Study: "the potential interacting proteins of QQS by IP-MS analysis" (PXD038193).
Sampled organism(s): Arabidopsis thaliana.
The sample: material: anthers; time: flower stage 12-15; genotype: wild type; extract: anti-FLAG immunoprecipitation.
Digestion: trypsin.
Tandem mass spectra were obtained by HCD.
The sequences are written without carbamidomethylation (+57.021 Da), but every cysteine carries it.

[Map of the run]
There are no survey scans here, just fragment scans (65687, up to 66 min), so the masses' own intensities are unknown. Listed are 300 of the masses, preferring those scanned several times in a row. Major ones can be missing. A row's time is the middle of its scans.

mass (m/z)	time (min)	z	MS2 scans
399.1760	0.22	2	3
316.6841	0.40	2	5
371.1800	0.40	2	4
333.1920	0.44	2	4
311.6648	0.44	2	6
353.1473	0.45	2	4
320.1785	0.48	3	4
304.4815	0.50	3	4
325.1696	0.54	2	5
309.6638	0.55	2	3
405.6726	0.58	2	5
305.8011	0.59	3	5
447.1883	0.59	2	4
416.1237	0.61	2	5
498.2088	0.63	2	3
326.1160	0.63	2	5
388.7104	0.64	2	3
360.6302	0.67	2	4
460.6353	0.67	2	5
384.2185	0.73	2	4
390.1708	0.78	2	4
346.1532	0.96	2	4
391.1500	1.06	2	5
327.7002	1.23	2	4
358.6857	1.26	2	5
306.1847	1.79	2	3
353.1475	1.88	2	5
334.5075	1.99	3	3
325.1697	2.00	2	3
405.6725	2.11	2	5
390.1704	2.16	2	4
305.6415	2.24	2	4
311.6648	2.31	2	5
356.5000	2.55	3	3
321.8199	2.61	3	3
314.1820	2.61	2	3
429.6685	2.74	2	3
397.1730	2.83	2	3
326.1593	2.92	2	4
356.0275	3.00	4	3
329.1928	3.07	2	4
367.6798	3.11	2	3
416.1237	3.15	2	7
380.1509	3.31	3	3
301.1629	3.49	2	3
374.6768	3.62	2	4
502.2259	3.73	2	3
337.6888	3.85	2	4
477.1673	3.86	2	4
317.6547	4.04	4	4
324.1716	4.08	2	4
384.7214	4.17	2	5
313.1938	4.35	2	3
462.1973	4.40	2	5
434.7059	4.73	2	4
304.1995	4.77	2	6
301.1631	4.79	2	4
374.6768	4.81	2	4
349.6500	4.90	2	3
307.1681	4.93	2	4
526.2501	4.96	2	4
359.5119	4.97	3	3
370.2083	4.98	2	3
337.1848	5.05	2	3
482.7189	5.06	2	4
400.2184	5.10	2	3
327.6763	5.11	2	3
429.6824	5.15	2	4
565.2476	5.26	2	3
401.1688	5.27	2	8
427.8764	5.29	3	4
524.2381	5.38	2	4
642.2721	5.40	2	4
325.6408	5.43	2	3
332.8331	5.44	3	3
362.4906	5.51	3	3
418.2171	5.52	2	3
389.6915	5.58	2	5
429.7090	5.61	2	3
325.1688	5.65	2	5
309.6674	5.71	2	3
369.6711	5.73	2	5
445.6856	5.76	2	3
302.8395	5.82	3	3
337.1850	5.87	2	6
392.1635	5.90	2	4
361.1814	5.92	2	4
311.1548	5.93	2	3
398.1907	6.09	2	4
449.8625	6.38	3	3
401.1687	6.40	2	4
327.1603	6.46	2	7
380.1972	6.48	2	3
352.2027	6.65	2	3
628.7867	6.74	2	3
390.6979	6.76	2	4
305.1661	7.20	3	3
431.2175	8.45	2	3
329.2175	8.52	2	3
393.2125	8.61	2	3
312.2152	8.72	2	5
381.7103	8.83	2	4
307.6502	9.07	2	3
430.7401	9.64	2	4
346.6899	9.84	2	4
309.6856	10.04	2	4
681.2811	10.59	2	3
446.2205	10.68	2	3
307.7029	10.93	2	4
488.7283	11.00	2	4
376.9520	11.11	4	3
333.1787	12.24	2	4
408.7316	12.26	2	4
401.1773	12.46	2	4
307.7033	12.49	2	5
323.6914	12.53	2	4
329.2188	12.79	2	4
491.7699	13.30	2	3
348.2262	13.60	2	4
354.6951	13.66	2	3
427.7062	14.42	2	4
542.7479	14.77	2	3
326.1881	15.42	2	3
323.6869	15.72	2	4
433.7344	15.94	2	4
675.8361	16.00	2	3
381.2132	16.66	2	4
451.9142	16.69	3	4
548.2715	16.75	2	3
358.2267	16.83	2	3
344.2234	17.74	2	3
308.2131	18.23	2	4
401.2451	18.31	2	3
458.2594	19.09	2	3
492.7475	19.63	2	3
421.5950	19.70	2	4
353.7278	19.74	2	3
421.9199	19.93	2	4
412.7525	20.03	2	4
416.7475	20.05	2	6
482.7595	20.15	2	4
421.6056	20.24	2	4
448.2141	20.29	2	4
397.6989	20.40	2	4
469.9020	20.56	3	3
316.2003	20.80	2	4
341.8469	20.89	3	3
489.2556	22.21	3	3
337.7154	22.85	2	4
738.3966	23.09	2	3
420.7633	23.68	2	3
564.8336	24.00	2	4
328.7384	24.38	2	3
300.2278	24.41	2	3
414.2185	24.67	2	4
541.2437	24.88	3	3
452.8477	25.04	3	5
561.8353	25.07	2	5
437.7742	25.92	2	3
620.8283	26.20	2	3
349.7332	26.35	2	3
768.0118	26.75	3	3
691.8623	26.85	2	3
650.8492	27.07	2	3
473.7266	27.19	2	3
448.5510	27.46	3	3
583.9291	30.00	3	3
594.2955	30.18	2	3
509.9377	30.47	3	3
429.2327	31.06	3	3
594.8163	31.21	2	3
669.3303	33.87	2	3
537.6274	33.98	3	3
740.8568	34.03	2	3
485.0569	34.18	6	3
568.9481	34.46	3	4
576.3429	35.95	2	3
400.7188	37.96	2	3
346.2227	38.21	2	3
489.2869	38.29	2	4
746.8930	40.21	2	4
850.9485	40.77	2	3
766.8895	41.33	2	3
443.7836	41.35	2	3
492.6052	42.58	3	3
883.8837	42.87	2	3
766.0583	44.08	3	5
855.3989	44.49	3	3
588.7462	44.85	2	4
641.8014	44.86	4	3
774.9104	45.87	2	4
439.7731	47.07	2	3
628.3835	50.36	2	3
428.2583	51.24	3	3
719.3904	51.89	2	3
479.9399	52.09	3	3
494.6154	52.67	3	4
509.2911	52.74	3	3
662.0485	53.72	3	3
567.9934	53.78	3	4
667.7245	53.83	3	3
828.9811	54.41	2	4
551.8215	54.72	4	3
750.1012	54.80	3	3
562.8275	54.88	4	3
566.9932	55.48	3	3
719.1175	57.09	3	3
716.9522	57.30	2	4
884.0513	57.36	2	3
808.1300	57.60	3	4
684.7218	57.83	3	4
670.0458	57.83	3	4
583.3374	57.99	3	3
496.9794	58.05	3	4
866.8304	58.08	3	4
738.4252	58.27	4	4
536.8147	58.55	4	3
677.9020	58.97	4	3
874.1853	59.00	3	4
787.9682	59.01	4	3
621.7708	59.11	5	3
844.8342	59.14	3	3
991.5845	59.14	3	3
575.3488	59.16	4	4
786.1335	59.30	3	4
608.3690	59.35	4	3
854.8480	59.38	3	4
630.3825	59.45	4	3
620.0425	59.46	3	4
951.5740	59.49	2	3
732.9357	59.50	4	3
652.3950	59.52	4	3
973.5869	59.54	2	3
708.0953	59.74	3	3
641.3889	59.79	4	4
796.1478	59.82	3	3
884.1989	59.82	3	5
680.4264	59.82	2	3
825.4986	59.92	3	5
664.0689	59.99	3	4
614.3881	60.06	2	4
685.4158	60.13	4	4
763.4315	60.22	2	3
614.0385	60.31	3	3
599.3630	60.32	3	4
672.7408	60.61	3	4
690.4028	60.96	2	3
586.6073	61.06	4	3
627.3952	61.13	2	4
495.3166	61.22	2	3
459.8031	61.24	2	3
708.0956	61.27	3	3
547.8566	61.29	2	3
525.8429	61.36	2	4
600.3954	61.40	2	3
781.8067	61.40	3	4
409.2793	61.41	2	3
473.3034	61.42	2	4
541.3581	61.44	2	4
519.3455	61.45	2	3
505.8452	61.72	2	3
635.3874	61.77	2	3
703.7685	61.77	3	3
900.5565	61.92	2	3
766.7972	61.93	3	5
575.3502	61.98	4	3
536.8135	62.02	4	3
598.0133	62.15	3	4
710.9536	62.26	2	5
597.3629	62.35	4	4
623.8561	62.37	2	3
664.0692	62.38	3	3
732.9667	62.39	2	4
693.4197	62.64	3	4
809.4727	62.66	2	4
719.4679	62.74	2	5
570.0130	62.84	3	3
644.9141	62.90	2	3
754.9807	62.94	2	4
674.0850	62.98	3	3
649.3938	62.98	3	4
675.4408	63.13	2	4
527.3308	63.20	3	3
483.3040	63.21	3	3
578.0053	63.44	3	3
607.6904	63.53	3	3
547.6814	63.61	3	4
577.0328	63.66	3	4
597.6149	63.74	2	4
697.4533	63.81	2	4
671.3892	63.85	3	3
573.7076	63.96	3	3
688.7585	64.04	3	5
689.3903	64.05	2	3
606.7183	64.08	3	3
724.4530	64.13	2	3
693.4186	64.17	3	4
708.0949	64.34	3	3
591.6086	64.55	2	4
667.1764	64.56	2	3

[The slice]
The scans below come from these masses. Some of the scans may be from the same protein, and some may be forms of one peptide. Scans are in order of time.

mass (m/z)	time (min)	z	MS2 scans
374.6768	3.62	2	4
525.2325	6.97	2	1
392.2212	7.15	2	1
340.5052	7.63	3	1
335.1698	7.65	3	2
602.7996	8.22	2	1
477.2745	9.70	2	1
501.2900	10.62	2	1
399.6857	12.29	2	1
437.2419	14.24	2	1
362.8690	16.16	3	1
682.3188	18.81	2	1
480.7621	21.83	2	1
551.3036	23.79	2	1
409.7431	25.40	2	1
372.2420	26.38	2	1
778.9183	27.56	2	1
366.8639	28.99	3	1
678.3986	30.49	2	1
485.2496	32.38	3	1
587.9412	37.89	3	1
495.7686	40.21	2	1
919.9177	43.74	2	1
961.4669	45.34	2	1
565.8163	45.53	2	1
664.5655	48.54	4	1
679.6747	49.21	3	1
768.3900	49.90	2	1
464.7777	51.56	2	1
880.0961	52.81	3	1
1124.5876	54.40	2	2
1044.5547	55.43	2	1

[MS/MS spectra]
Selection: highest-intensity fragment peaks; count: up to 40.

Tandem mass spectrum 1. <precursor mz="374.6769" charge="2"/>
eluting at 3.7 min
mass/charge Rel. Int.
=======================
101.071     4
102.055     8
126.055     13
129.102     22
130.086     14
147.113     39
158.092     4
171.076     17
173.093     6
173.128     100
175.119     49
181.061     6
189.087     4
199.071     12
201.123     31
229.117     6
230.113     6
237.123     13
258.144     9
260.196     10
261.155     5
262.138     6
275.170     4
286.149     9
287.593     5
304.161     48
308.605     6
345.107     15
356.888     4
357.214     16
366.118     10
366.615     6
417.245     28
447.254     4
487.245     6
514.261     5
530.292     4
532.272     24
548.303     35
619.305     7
Assignment: none found

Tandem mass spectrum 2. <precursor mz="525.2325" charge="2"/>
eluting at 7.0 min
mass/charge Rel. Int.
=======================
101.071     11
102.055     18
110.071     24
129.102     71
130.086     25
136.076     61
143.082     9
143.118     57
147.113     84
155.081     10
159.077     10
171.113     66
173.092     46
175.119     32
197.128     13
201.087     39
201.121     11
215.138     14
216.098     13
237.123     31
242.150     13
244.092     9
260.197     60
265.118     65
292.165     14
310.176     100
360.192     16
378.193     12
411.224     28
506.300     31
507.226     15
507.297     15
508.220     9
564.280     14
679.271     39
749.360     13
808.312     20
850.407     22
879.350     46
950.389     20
Assignment: VAAEGDECAK (confident, 99%)
Peak assignments: 102.055 imm. E, 129.102 y1-H2O, 130.086 y1-NH3, 143.118 a2, 147.113 y1, 171.113 b2, 201.121 y2-NH3, 242.150 b3, 507.226 y4, 679.271 y6, 808.312 y7, 879.350 y8, 950.389 y9

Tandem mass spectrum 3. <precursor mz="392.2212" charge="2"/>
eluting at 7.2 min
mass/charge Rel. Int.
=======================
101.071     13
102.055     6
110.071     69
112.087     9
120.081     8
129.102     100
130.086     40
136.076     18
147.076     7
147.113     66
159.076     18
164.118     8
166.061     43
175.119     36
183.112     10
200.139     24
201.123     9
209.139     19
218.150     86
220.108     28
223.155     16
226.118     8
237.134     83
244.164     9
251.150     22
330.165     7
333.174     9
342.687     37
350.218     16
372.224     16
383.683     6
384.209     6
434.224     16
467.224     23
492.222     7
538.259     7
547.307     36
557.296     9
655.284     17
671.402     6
Assignment: VHITDAK (confident, 99%)
Peak assignments: 110.071 imm. H, 129.102 y1-H2O, 130.086 y1-NH3, 147.113 y1, 200.139 y2-H2O, 201.123 y2-NH3, 209.139 a2, 218.150 y2, 223.155 internal HI-CO, 237.134 b2, 251.150 internal HI, 330.165 internal ITD, 333.174 y3, 342.687 y6 2+, 350.218 b3, 434.224 y4, 467.224 internal HITD, 547.307 y5

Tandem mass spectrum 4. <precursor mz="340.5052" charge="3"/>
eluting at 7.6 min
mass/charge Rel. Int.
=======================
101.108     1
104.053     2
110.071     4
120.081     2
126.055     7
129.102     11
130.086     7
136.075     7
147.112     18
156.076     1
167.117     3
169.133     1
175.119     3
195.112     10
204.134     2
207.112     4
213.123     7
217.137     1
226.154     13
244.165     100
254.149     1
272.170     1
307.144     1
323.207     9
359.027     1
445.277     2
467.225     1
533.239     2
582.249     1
Assignment: MLNKPECK (likely, 75%)
Peak assignments: 101.108 imm. K, 104.053 imm. M, 129.102 y1-H2O, 130.086 y1-NH3, 147.112 y1, 217.137 a2, 307.144 y2, 533.239 y4

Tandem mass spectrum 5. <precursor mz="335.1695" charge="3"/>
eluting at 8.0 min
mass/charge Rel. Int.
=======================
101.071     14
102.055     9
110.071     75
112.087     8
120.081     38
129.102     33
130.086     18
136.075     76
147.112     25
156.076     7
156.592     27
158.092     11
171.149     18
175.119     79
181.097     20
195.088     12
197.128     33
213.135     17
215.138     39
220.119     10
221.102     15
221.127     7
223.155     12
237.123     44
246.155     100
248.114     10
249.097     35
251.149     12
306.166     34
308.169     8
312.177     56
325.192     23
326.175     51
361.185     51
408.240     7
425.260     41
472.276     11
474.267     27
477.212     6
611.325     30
Assignment: TYQHIDAR (confident, 99%)
Peak assignments: 101.071 imm. Q, 110.071 imm. H, 112.087 imm. R-NH3, 136.075 imm. Y, 158.092 y1-NH3, 175.119 y1, 181.097 y3 2+, 223.155 internal HI-CO, 237.123 a2, 246.155 y2, 251.149 internal HI, 306.166 y5 2+, 361.185 y3, 474.267 y4, 611.325 y5

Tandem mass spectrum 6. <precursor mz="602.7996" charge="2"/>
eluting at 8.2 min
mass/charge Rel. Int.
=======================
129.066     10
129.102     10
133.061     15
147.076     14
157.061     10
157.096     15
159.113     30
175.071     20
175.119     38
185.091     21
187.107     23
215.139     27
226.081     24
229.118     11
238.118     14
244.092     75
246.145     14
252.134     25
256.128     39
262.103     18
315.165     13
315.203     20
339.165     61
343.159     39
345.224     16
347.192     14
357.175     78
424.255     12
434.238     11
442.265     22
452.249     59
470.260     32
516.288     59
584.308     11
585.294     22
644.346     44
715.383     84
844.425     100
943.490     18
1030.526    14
Assignment: SSSVEAQGNAVR (confident, 99%)
Peak assignments: 147.076 a2, 157.061 b2-H2O, 159.113 internal SV-CO, 175.071 b2, 175.119 y1, 187.107 internal SV, 229.118 internal VE, 244.092 b3-H2O, 262.103 b3, 343.159 b4-H2O, 345.224 y3, 516.288 y5, 644.346 y6, 715.383 y7, 844.425 y8, 943.490 y9, 1030.526 y10

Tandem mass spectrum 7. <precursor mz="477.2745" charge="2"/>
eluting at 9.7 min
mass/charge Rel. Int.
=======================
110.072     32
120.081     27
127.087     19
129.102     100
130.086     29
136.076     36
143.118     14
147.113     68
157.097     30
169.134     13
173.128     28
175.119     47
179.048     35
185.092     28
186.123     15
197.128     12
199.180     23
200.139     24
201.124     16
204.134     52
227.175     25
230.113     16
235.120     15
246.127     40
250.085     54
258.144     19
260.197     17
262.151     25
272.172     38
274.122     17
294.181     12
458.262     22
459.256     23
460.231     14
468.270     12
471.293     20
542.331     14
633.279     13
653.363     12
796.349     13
Assignment: SPVQAPVQK (confident, 99%)
Peak assignments: 129.102 y1-H2O, 130.086 y1-NH3, 147.113 y1, 157.097 a2, 185.092 b2, 258.144 y2-NH3, 468.270 prec-H2O 2+, 471.293 y4, 542.331 y5, 653.363 y6-NH3

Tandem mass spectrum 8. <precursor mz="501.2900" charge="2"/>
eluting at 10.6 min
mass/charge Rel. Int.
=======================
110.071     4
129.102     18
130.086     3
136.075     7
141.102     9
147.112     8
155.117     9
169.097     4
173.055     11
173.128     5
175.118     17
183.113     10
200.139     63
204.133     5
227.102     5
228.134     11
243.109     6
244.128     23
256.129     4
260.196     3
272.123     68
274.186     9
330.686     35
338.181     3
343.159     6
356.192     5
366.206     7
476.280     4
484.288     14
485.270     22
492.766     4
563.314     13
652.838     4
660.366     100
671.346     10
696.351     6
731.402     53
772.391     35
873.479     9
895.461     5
Assignment: KGSDLVQVR (probable, 90%)
Peak assignments: 169.097 b2-NH3, 175.118 y1, 256.129 b3-NH3, 274.186 y2, 356.192 b7-NH3 2+, 484.288 y4-NH3, 873.479 y8

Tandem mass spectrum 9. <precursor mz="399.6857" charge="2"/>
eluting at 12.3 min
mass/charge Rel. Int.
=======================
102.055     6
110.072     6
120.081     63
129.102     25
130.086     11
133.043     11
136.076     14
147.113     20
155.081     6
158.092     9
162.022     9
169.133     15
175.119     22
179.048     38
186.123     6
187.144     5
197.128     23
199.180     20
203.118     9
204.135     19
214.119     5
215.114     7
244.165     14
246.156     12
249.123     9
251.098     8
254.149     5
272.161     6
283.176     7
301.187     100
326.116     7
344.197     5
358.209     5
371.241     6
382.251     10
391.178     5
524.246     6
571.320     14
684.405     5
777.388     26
Assignment: FMMANGK (probable, 85%)
Peak assignments: 120.081 imm. F, 129.102 y1-H2O, 130.086 y1-NH3, 147.113 y1, 186.123 y2-H2O, 204.135 y2, 391.178 prec-NH3 2+

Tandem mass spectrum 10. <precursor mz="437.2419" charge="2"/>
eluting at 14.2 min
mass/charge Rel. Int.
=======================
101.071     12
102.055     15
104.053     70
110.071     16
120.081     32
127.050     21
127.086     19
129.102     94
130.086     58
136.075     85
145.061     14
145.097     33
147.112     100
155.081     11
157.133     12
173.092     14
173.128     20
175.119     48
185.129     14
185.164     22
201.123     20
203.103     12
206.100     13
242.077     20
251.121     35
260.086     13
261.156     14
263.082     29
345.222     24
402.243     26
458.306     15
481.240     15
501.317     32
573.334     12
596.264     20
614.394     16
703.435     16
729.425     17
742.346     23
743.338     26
Assignment: GSDLVQVR (confident, 99%)
Peak assignments: 101.071 imm. Q, 127.050 b2-H2O, 145.061 b2, 175.119 y1, 242.077 b3-H2O, 260.086 b3, 402.243 y3, 501.317 y4, 614.394 y5, 729.425 y6

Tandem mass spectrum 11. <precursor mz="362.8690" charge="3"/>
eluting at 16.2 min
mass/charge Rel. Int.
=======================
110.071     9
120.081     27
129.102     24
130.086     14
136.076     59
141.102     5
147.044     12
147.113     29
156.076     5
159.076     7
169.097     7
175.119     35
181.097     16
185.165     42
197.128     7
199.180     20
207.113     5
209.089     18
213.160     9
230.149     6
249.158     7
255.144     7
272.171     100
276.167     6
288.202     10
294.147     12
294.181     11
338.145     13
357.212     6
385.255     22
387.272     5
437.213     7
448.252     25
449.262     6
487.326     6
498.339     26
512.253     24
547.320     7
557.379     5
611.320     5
Assignment: AHEVYLQVK (confident, 98%)
Peak assignments: 110.071 imm. H, 129.102 y1-H2O, 130.086 y1-NH3, 136.076 imm. Y, 147.113 y1, 338.145 b3, 357.212 y3-NH3, 437.213 b4, 487.326 y4

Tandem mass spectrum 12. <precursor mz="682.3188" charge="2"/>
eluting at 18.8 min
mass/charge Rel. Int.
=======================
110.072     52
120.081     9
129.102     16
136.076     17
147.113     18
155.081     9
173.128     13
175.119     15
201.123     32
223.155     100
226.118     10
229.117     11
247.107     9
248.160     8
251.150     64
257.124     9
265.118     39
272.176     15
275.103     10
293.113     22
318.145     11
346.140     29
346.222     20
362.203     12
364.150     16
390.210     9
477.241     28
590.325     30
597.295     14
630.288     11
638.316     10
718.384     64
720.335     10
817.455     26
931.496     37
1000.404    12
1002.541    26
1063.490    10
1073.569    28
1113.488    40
Assignment: HILSCDFENTK (confident, 99%)
Peak assignments: 110.072 imm. H, 120.081 imm. F, 129.102 y1-H2O, 147.113 y1, 223.155 a2, 248.160 y2, 251.150 b2, 346.222 b3-H2O, 362.203 y3, 638.316 y5, 1000.404 y8, 1113.488 y9

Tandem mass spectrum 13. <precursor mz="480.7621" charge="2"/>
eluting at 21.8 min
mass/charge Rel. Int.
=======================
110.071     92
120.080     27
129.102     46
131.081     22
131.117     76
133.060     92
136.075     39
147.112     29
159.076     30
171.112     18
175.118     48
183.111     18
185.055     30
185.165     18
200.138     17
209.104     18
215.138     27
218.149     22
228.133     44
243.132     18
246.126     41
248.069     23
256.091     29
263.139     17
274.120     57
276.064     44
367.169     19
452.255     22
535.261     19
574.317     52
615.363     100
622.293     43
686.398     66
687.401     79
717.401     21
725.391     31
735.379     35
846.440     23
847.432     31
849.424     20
Assignment: LCLGEAVAK (confident, 99%)
Peak assignments: 129.102 y1-H2O, 147.112 y1, 200.138 y2-H2O, 218.149 y2, 246.126 a2, 274.120 b2, 574.317 y6, 687.401 y7, 847.432 y8

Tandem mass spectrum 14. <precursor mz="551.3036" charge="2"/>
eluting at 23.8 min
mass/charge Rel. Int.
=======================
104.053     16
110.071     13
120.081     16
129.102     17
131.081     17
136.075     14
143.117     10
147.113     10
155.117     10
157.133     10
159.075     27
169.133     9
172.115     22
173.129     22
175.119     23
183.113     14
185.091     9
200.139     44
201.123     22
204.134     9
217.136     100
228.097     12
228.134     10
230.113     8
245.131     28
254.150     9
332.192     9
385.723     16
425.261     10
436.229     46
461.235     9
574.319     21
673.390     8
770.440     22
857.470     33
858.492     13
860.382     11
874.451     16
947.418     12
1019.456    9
Assignment: MISPVLEQGK (confident, 99%)
Peak assignments: 104.053 imm. M, 129.102 y1-H2O, 147.113 y1, 204.134 y2, 217.136 a2, 245.131 b2, 332.192 y3, 385.723 y7 2+, 461.235 y4, 574.319 y5, 673.390 y6, 770.440 y7, 857.470 y8

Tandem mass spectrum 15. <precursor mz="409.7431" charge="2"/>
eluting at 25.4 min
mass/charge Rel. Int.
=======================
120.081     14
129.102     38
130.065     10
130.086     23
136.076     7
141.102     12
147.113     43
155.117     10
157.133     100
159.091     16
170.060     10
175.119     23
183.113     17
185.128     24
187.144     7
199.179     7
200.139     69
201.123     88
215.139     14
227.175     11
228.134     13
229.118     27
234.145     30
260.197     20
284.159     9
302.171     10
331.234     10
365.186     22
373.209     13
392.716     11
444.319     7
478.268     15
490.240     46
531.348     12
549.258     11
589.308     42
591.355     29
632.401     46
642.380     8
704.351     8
Assignment: NILLMSK (probable, 90%)
Peak assignments: 129.102 y1-H2O, 130.086 y1-NH3, 147.113 y1, 200.139 a2, 228.134 b2, 234.145 y2, 365.186 y3, 478.268 y4, 591.355 y5
Likely also present: ALTSLALK, 2+, precursor 408.76. Ions: 185.128 b2, 260.197 y2, 331.234 y3, 373.209 b4, 444.319 y4, 531.348 y5, 632.401 y6

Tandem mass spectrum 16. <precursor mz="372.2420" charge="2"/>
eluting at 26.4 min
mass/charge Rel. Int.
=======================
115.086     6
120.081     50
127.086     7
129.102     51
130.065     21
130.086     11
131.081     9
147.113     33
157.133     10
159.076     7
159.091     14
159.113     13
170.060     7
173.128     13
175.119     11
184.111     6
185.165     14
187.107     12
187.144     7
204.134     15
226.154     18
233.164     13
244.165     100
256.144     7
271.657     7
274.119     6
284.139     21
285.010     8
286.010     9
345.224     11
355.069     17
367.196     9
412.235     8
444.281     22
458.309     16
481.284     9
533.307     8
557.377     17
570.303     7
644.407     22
Assignment: VSVLGLR (probable, 90%)
Peak assignments: 159.113 a2, 175.119 y1, 187.107 b2, 345.224 y3, 458.309 y4, 557.377 y5, 644.407 y6

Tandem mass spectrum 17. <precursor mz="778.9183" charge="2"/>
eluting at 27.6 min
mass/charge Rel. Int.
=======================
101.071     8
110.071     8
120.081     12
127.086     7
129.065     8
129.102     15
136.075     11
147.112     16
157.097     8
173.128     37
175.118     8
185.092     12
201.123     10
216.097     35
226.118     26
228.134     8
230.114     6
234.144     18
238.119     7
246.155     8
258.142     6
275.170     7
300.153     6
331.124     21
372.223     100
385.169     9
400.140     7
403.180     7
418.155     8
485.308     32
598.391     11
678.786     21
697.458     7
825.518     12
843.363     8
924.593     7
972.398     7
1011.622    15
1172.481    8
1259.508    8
Assignment: TNDSQSVQVILPQK (confident, 99%)
Peak assignments: 101.071 imm. Q, 129.102 y1-H2O, 147.112 y1, 216.097 b2, 226.118 internal PQ, 228.134 internal VQ, 258.142 y2-NH3, 275.170 y2, 331.124 b3, 372.223 y3, 418.155 b4, 485.308 y4, 598.391 y5, 697.458 y6, 825.518 y7, 924.593 y8, 1011.622 y9

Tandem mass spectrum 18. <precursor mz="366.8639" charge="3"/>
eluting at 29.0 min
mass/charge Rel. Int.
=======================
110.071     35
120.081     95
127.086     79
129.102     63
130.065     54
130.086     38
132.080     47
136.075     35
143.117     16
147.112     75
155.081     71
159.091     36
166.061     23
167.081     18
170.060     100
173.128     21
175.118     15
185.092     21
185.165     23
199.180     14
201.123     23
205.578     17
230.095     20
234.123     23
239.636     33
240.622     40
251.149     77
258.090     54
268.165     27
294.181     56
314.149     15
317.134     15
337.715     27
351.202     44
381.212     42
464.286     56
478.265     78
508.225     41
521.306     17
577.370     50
Assignment: IHPCLPSFK (confident, 99%)
Peak assignments: 110.071 imm. H, 120.081 imm. F, 129.102 y1-H2O, 130.086 y1-NH3, 147.112 y1, 239.636 y4 2+, 251.149 b2, 294.181 y2, 381.212 y3, 478.265 y4

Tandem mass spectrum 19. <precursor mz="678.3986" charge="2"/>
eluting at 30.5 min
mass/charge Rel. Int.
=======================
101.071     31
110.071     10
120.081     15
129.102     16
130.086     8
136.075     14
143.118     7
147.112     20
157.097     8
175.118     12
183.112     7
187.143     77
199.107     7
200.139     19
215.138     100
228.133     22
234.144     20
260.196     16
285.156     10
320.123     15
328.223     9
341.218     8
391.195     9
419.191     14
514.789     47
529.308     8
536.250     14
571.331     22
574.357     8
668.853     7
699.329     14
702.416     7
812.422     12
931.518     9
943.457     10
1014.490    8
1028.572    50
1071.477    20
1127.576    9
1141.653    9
Assignment: TILPTQQGGLISK (confident, 99%)
Peak assignments: 101.071 imm. Q, 129.102 y1-H2O, 130.086 y1-NH3, 147.112 y1, 187.143 a2, 199.107 internal PT, 215.138 b2, 228.133 internal GGL, 234.144 y2, 328.223 b3, 341.218 internal GGLI, 514.789 y10 2+, 571.331 y11 2+, 574.357 y6, 702.416 y7, 931.518 y9, 1028.572 y10, 1141.653 y11

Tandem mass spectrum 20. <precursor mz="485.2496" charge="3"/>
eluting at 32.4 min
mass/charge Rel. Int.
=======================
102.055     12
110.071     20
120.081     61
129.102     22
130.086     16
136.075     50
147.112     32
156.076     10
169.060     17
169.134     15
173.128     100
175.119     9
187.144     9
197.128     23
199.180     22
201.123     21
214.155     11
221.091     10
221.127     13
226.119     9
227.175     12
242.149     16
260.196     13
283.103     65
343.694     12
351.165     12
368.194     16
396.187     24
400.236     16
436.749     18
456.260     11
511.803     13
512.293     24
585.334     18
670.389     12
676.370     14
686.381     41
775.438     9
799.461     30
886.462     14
Assignment: SIYGFSETIATHK (likely, 80%)
Peak assignments: 102.055 imm. E, 110.071 imm. H, 120.081 imm. F, 129.102 y1-H2O, 130.086 y1-NH3, 136.075 imm. Y, 147.112 y1, 173.128 a2, 201.123 b2, 221.091 internal YG, 368.194 y3-NH3, 456.260 y4, 670.389 y6, 886.462 y8

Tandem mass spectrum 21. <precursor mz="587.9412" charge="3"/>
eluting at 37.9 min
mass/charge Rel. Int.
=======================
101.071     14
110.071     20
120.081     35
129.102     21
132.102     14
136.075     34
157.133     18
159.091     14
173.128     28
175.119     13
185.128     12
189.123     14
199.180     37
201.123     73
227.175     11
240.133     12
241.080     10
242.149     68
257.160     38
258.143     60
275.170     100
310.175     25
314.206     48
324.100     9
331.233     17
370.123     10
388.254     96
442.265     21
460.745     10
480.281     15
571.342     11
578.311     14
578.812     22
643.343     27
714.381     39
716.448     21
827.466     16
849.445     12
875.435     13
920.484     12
Assignment: none found

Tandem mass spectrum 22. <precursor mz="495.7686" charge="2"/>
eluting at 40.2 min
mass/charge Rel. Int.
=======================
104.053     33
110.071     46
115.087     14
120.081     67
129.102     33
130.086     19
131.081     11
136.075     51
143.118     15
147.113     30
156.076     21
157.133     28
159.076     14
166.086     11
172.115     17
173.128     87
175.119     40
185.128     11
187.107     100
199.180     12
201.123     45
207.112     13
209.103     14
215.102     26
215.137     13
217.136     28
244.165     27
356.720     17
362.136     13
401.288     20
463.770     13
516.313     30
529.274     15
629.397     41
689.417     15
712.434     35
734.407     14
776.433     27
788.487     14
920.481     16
Assignment: DVM[Oxidation]LDLLR (confident, 99%)
Peak assignments: 104.053 imm. M, 175.119 y1, 187.107 a2, 215.102 b2, 362.136 b3, 401.288 y3, 463.770 prec-CH4SO 2+, 516.313 y4, 629.397 y5, 712.434 y6-CH4SO, 776.433 y6

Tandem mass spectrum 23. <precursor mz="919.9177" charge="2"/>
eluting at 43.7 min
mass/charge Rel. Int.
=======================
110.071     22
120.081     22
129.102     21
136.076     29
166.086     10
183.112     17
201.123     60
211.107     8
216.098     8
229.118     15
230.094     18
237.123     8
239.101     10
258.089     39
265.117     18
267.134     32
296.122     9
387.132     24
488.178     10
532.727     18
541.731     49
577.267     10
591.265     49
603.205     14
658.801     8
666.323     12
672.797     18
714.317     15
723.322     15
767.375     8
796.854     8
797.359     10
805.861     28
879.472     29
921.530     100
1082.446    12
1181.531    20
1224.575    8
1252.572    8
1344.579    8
Assignment: EVPCETDQLTHVYTF (probable, 90%)
Peak assignments: 110.071 imm. H, 120.081 imm. F, 136.076 imm. Y, 166.086 y1, 201.123 a2, 211.107 b2-H2O, 229.118 b2, 267.134 y2, 387.132 internal PCE, 488.178 internal PCET, 603.205 internal PCETD, 666.323 y5, 767.375 y6, 796.854 y13-H2O 2+, 797.359 y13-H2O 2+ isotope, 805.861 y13 2+

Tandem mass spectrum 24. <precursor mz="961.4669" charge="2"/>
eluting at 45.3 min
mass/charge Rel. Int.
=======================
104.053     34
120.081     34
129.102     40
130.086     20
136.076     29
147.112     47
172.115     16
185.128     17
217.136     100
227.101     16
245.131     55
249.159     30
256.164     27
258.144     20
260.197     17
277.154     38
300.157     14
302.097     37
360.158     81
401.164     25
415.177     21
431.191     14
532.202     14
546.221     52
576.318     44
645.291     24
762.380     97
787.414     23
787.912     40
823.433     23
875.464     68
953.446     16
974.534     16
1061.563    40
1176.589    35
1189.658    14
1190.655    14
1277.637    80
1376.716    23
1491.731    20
Assignment: MLDADVTDSVIGEGCVIK (confident, 99%)
Peak assignments: 104.053 imm. M, 129.102 y1-H2O, 130.086 y1-NH3, 147.112 y1, 217.136 a2, 245.131 b2, 260.197 y2, 300.157 internal LDA, 302.097 internal DAD, 360.158 b3, 401.164 internal DADV, 431.191 b4, 546.221 b5, 576.318 y5, 645.291 b6, 762.380 y7, 875.464 y8, 974.534 y9, 1061.563 y10, 1176.589 y11, 1277.637 y12, 1376.716 y13, 1491.731 y14

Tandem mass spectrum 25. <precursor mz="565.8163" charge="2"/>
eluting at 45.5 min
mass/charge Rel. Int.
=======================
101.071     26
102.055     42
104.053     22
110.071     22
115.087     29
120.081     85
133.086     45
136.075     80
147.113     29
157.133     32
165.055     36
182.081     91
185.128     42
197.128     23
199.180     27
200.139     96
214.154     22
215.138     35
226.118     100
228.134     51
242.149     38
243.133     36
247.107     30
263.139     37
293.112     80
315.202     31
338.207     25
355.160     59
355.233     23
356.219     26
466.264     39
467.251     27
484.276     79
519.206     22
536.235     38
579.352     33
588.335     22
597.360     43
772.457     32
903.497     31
Assignment: NLMAIAGEALK (probable, 90%)
Peak assignments: 102.055 imm. E, 104.053 imm. M, 147.113 y1, 200.139 a2, 228.134 b2, 588.335 y6, 772.457 y8, 903.497 y9

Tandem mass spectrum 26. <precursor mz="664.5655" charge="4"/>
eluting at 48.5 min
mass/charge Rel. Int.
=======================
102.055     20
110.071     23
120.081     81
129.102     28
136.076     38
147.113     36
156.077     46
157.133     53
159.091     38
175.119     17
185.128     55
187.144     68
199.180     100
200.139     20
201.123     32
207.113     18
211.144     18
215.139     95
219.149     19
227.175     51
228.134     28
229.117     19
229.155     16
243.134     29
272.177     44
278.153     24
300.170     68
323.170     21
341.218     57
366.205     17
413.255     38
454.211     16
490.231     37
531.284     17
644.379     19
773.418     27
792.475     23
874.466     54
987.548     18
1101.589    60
Assignment: LETARPEGGELDDICDQIHEVMK (possible, 60%)
Peak assignments: 102.055 imm. E, 110.071 imm. H, 129.102 y1-H2O, 147.113 y1, 215.139 a2, 243.134 b2, 278.153 y2
Likely also present: IINLTELELNR, 2+, precursor 664.38. Ions: 175.119 y1, 227.175 b2, 341.218 b3, 773.418 y6, 874.466 y7, 987.548 y8, 1101.589 y9

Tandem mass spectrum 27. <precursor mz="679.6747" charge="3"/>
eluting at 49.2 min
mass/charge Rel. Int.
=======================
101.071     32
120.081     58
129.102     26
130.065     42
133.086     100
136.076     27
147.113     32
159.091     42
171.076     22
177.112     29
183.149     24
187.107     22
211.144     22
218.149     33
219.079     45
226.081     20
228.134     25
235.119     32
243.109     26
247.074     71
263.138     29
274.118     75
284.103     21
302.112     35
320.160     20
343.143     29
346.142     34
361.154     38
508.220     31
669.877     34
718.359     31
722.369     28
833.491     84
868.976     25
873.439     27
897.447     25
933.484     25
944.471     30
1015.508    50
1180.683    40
Assignment: CTVFPLVQNQQFEEVAK (probable, 90%)
Peak assignments: 101.071 imm. Q, 120.081 imm. F, 129.102 y1-H2O, 147.113 y1, 218.149 y2, 343.143 b3-H2O, 361.154 b3, 508.220 b4, 718.359 b6, 722.369 y6

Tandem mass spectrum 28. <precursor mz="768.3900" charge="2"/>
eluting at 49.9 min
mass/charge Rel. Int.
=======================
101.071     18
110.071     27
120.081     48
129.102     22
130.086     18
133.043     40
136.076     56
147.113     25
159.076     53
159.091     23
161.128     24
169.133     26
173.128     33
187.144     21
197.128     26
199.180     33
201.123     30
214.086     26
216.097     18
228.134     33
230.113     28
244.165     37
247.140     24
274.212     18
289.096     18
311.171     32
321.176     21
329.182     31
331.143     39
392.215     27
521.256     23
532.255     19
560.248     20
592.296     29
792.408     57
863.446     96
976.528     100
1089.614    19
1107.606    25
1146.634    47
Assignment: SAACGLLASLAEASSK (confident, 99%)
Peak assignments: 129.102 y1-H2O, 130.086 y1-NH3, 133.043 imm. C(cam), 147.113 y1, 159.076 b2, 173.128 internal SL-CO, 201.123 internal SL, 230.113 b3, 289.096 internal ACG, 321.176 y3, 331.143 internal CGL, 392.215 y4, 521.256 y5, 532.255 a6, 560.248 b6, 592.296 y6, 792.408 y8, 863.446 y9, 976.528 y10, 1089.614 y11, 1146.634 y12

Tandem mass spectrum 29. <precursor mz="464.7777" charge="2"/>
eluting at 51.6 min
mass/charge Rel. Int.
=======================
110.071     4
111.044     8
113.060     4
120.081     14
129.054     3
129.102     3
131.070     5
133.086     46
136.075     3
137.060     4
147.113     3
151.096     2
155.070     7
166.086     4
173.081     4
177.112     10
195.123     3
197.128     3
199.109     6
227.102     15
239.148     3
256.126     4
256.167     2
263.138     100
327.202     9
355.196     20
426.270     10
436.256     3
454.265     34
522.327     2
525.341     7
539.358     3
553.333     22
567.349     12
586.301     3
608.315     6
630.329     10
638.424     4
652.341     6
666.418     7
Assignment: VPTGVVIPF (confident, 99%)
Peak assignments: 120.081 imm. F, 166.086 y1, 197.128 b2, 199.109 internal PT, 256.167 internal GVV, 263.138 y2, 327.202 a4, 355.196 b4, 426.270 a5, 436.256 b5-H2O, 454.265 b5, 525.341 a6, 553.333 b6, 567.349 internal PTGVVI, 638.424 a7, 666.418 b7

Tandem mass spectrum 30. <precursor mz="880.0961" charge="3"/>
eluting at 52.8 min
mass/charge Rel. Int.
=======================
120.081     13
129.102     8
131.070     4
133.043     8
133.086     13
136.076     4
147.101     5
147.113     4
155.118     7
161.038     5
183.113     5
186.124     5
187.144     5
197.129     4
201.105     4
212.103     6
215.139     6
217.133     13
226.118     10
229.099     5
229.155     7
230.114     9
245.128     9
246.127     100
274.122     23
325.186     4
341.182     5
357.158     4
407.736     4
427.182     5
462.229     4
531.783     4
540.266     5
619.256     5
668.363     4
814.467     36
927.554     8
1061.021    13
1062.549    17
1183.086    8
Assignment: CIPFPQMFDSCNTLLPAEELKK (possible, 60%)
Peak assignments: 120.081 imm. F, 129.102 y1-H2O, 133.043 a1, 147.113 y1, 187.144 internal TL-CO, 197.129 internal TL-H2O, 215.139 internal TL, 217.133 internal PF-CO, 226.118 internal PQ, 245.128 internal PF, 246.127 a2, 274.122 b2, 357.158 internal PQM, 407.736 y7 2+, 427.182 internal PAEE, 540.266 internal PAEEL, 619.256 internal PQMFD, 668.363 internal PAEELK, 814.467 y7, 927.554 y8, 1061.021 y18 2+, 1183.086 y20 2+

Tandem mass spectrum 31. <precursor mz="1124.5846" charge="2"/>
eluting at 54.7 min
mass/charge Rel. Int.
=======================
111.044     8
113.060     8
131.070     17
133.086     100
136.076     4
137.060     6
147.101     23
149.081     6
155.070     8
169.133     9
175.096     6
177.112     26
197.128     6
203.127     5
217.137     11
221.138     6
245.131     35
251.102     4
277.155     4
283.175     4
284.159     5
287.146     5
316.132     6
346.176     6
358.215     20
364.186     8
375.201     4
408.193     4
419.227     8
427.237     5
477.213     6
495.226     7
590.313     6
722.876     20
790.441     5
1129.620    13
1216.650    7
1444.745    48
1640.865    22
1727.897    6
Assignment: IMLYSPVPMSPLESLASSAVR (probable, 90%)
Peak assignments: 136.076 imm. Y, 217.137 a2, 245.131 b2, 284.159 internal SPV, 316.132 internal PMS, 346.176 internal LYS-H2O, 358.215 b3, 364.186 internal LYS, 408.193 internal MLY, 495.226 internal MLYS, 722.876 y14 2+, 790.441 y8, 1129.620 y11, 1216.650 y12, 1444.745 y14, 1640.865 y16, 1727.897 y17

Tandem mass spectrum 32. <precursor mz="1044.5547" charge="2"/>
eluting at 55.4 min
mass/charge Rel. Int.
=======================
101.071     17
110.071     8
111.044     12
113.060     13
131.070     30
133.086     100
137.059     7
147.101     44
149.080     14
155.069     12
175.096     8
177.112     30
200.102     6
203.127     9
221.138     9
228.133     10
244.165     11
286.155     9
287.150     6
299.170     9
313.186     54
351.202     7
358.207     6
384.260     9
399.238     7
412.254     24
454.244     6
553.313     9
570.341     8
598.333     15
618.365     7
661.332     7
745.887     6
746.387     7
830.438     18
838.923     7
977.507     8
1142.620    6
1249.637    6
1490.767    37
Assignment: LAQVWPGPVYFPDFLNPK (probable, 90%)
Peak assignments: 101.071 imm. Q, 244.165 y2, 299.170 internal AQV, 313.186 b3, 351.202 internal PGPV, 358.207 y3, 384.260 a4, 412.254 b4, 570.341 a5, 598.333 b5, 618.365 y5, 661.332 internal PGPVYF, 745.887 y13 2+, 746.387 y13 2+ isotope, 830.438 y7, 838.923 y14 2+, 977.507 y8, 1490.767 y13

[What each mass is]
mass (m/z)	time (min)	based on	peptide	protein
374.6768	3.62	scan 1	not assigned	-
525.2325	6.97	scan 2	VAAEGDECAK	DGK3
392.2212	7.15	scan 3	VHITDAK	XYL1 (or a close relative)
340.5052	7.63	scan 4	MLNKPECK (uncertain)	GDI1 (or a close relative), if the peptide is right
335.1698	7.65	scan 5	TYQHIDAR	STR1 (or a close relative)
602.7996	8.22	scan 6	SSSVEAQGNAVR	At1g29880
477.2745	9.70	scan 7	SPVQAPVQK	F23O10.17
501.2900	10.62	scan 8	KGSDLVQVR	Pyruvate kinase (A0A178UH02)
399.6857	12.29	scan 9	FMMANGK	GDI1
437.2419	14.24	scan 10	GSDLVQVR	Pyruvate kinase (A0A178UH02)
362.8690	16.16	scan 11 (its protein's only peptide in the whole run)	AHEVYLQVK	ELT5 (rests on one peptide)
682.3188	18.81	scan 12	HILSCDFENTK	F23O10.17
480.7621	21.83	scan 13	LCLGEAVAK	At1g29880 (or a close relative)
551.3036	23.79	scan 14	MISPVLEQGK	XYL1 (or a close relative)
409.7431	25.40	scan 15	NILLMSK	Pyruvate kinase (A0A178UH02)
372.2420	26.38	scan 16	VSVLGLR	XYL1
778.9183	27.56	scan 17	TNDSQSVQVILPQK	GDI1
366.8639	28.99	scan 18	IHPCLPSFK	GWD3
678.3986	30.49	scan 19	TILPTQQGGLISK	XYL1
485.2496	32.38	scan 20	SIYGFSETIATHK (uncertain)	XYL1, if the peptide is right
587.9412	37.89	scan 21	not assigned	-
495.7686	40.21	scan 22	DVM[Oxidation]LDLLR	APS1
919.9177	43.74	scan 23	EVPCETDQLTHVYTF	CRT1
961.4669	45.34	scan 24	MLDADVTDSVIGEGCVIK	APS1
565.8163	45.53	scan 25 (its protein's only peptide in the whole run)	NLMAIAGEALK	KCS20 (or a close relative) (rests on one peptide)
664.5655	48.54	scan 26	LETARPEGGELDDICDQIHEVMK (uncertain)	GWD3, if the peptide is right
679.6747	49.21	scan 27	CTVFPLVQNQQFEEVAK	At1g29880
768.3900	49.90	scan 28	SAACGLLASLAEASSK	GWD3
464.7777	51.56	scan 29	VPTGVVIPF	GWD3
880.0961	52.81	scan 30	CIPFPQMFDSCNTLLPAEELKK (uncertain)	STR1, if the peptide is right
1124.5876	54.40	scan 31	IMLYSPVPMSPLESLASSAVR	Pyruvate kinase (A0A178UH02)
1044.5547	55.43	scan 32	LAQVWPGPVYFPDFLNPK	XYL1 (or a close relative)

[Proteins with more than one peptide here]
- Scans 3, 14, 16, 19 and 32: 5 peptides of Alpha-xylosidase 1 (XYL1, Q9S7Y7). These scans cover residues 82-88, 399-416, 697-706, 753-765 and 844-850 of its 915 residues. 3 of the peptides could also come from a close relative. Scan 20 may belong here too.
- Scans 6, 13 and 27: 3 peptides of Glycine--tRNA ligase, mitochondrial 1 (At1g29880, O23627). These scans cover residues 55-66, 387-395 and 618-634 of its 729 residues. 1 of the peptides could also come from a close relative.
- Scans 7 and 12: 2 peptides of At1g69250 (F23O10.17, Q9LDI9). These scans cover residues 63-73 and 236-244 of its 427 residues.
- Scans 8, 10, 15 and 31: 4 peptides of Pyruvate kinase (AXX17_At5g55530, A0A178UH02). These scans cover residues 205-213, 222-228 and 356-376 of its 498 residues.
- Scans 9 and 17: 2 peptides of Guanosine nucleotide diphosphate dissociation inhibitor 1 (GDI1, Q96254). These scans cover residues 79-85 and 312-325 of its 445 residues. Scan 4 may belong here too.
- Scans 18, 28 and 29: 3 peptides of Phosphoglucan, water dikinase, chloroplastic (GWD3, Q6ZY51). These scans cover residues 346-354, 880-895 and 908-916 of its 1196 residues. Scan 26 may belong here too.
- Scans 22 and 24: 2 peptides of Glucose-1-phosphate adenylyltransferase small subunit, chloroplastic (APS1, P55228). These scans cover residues 307-314 and 392-409 of its 520 residues.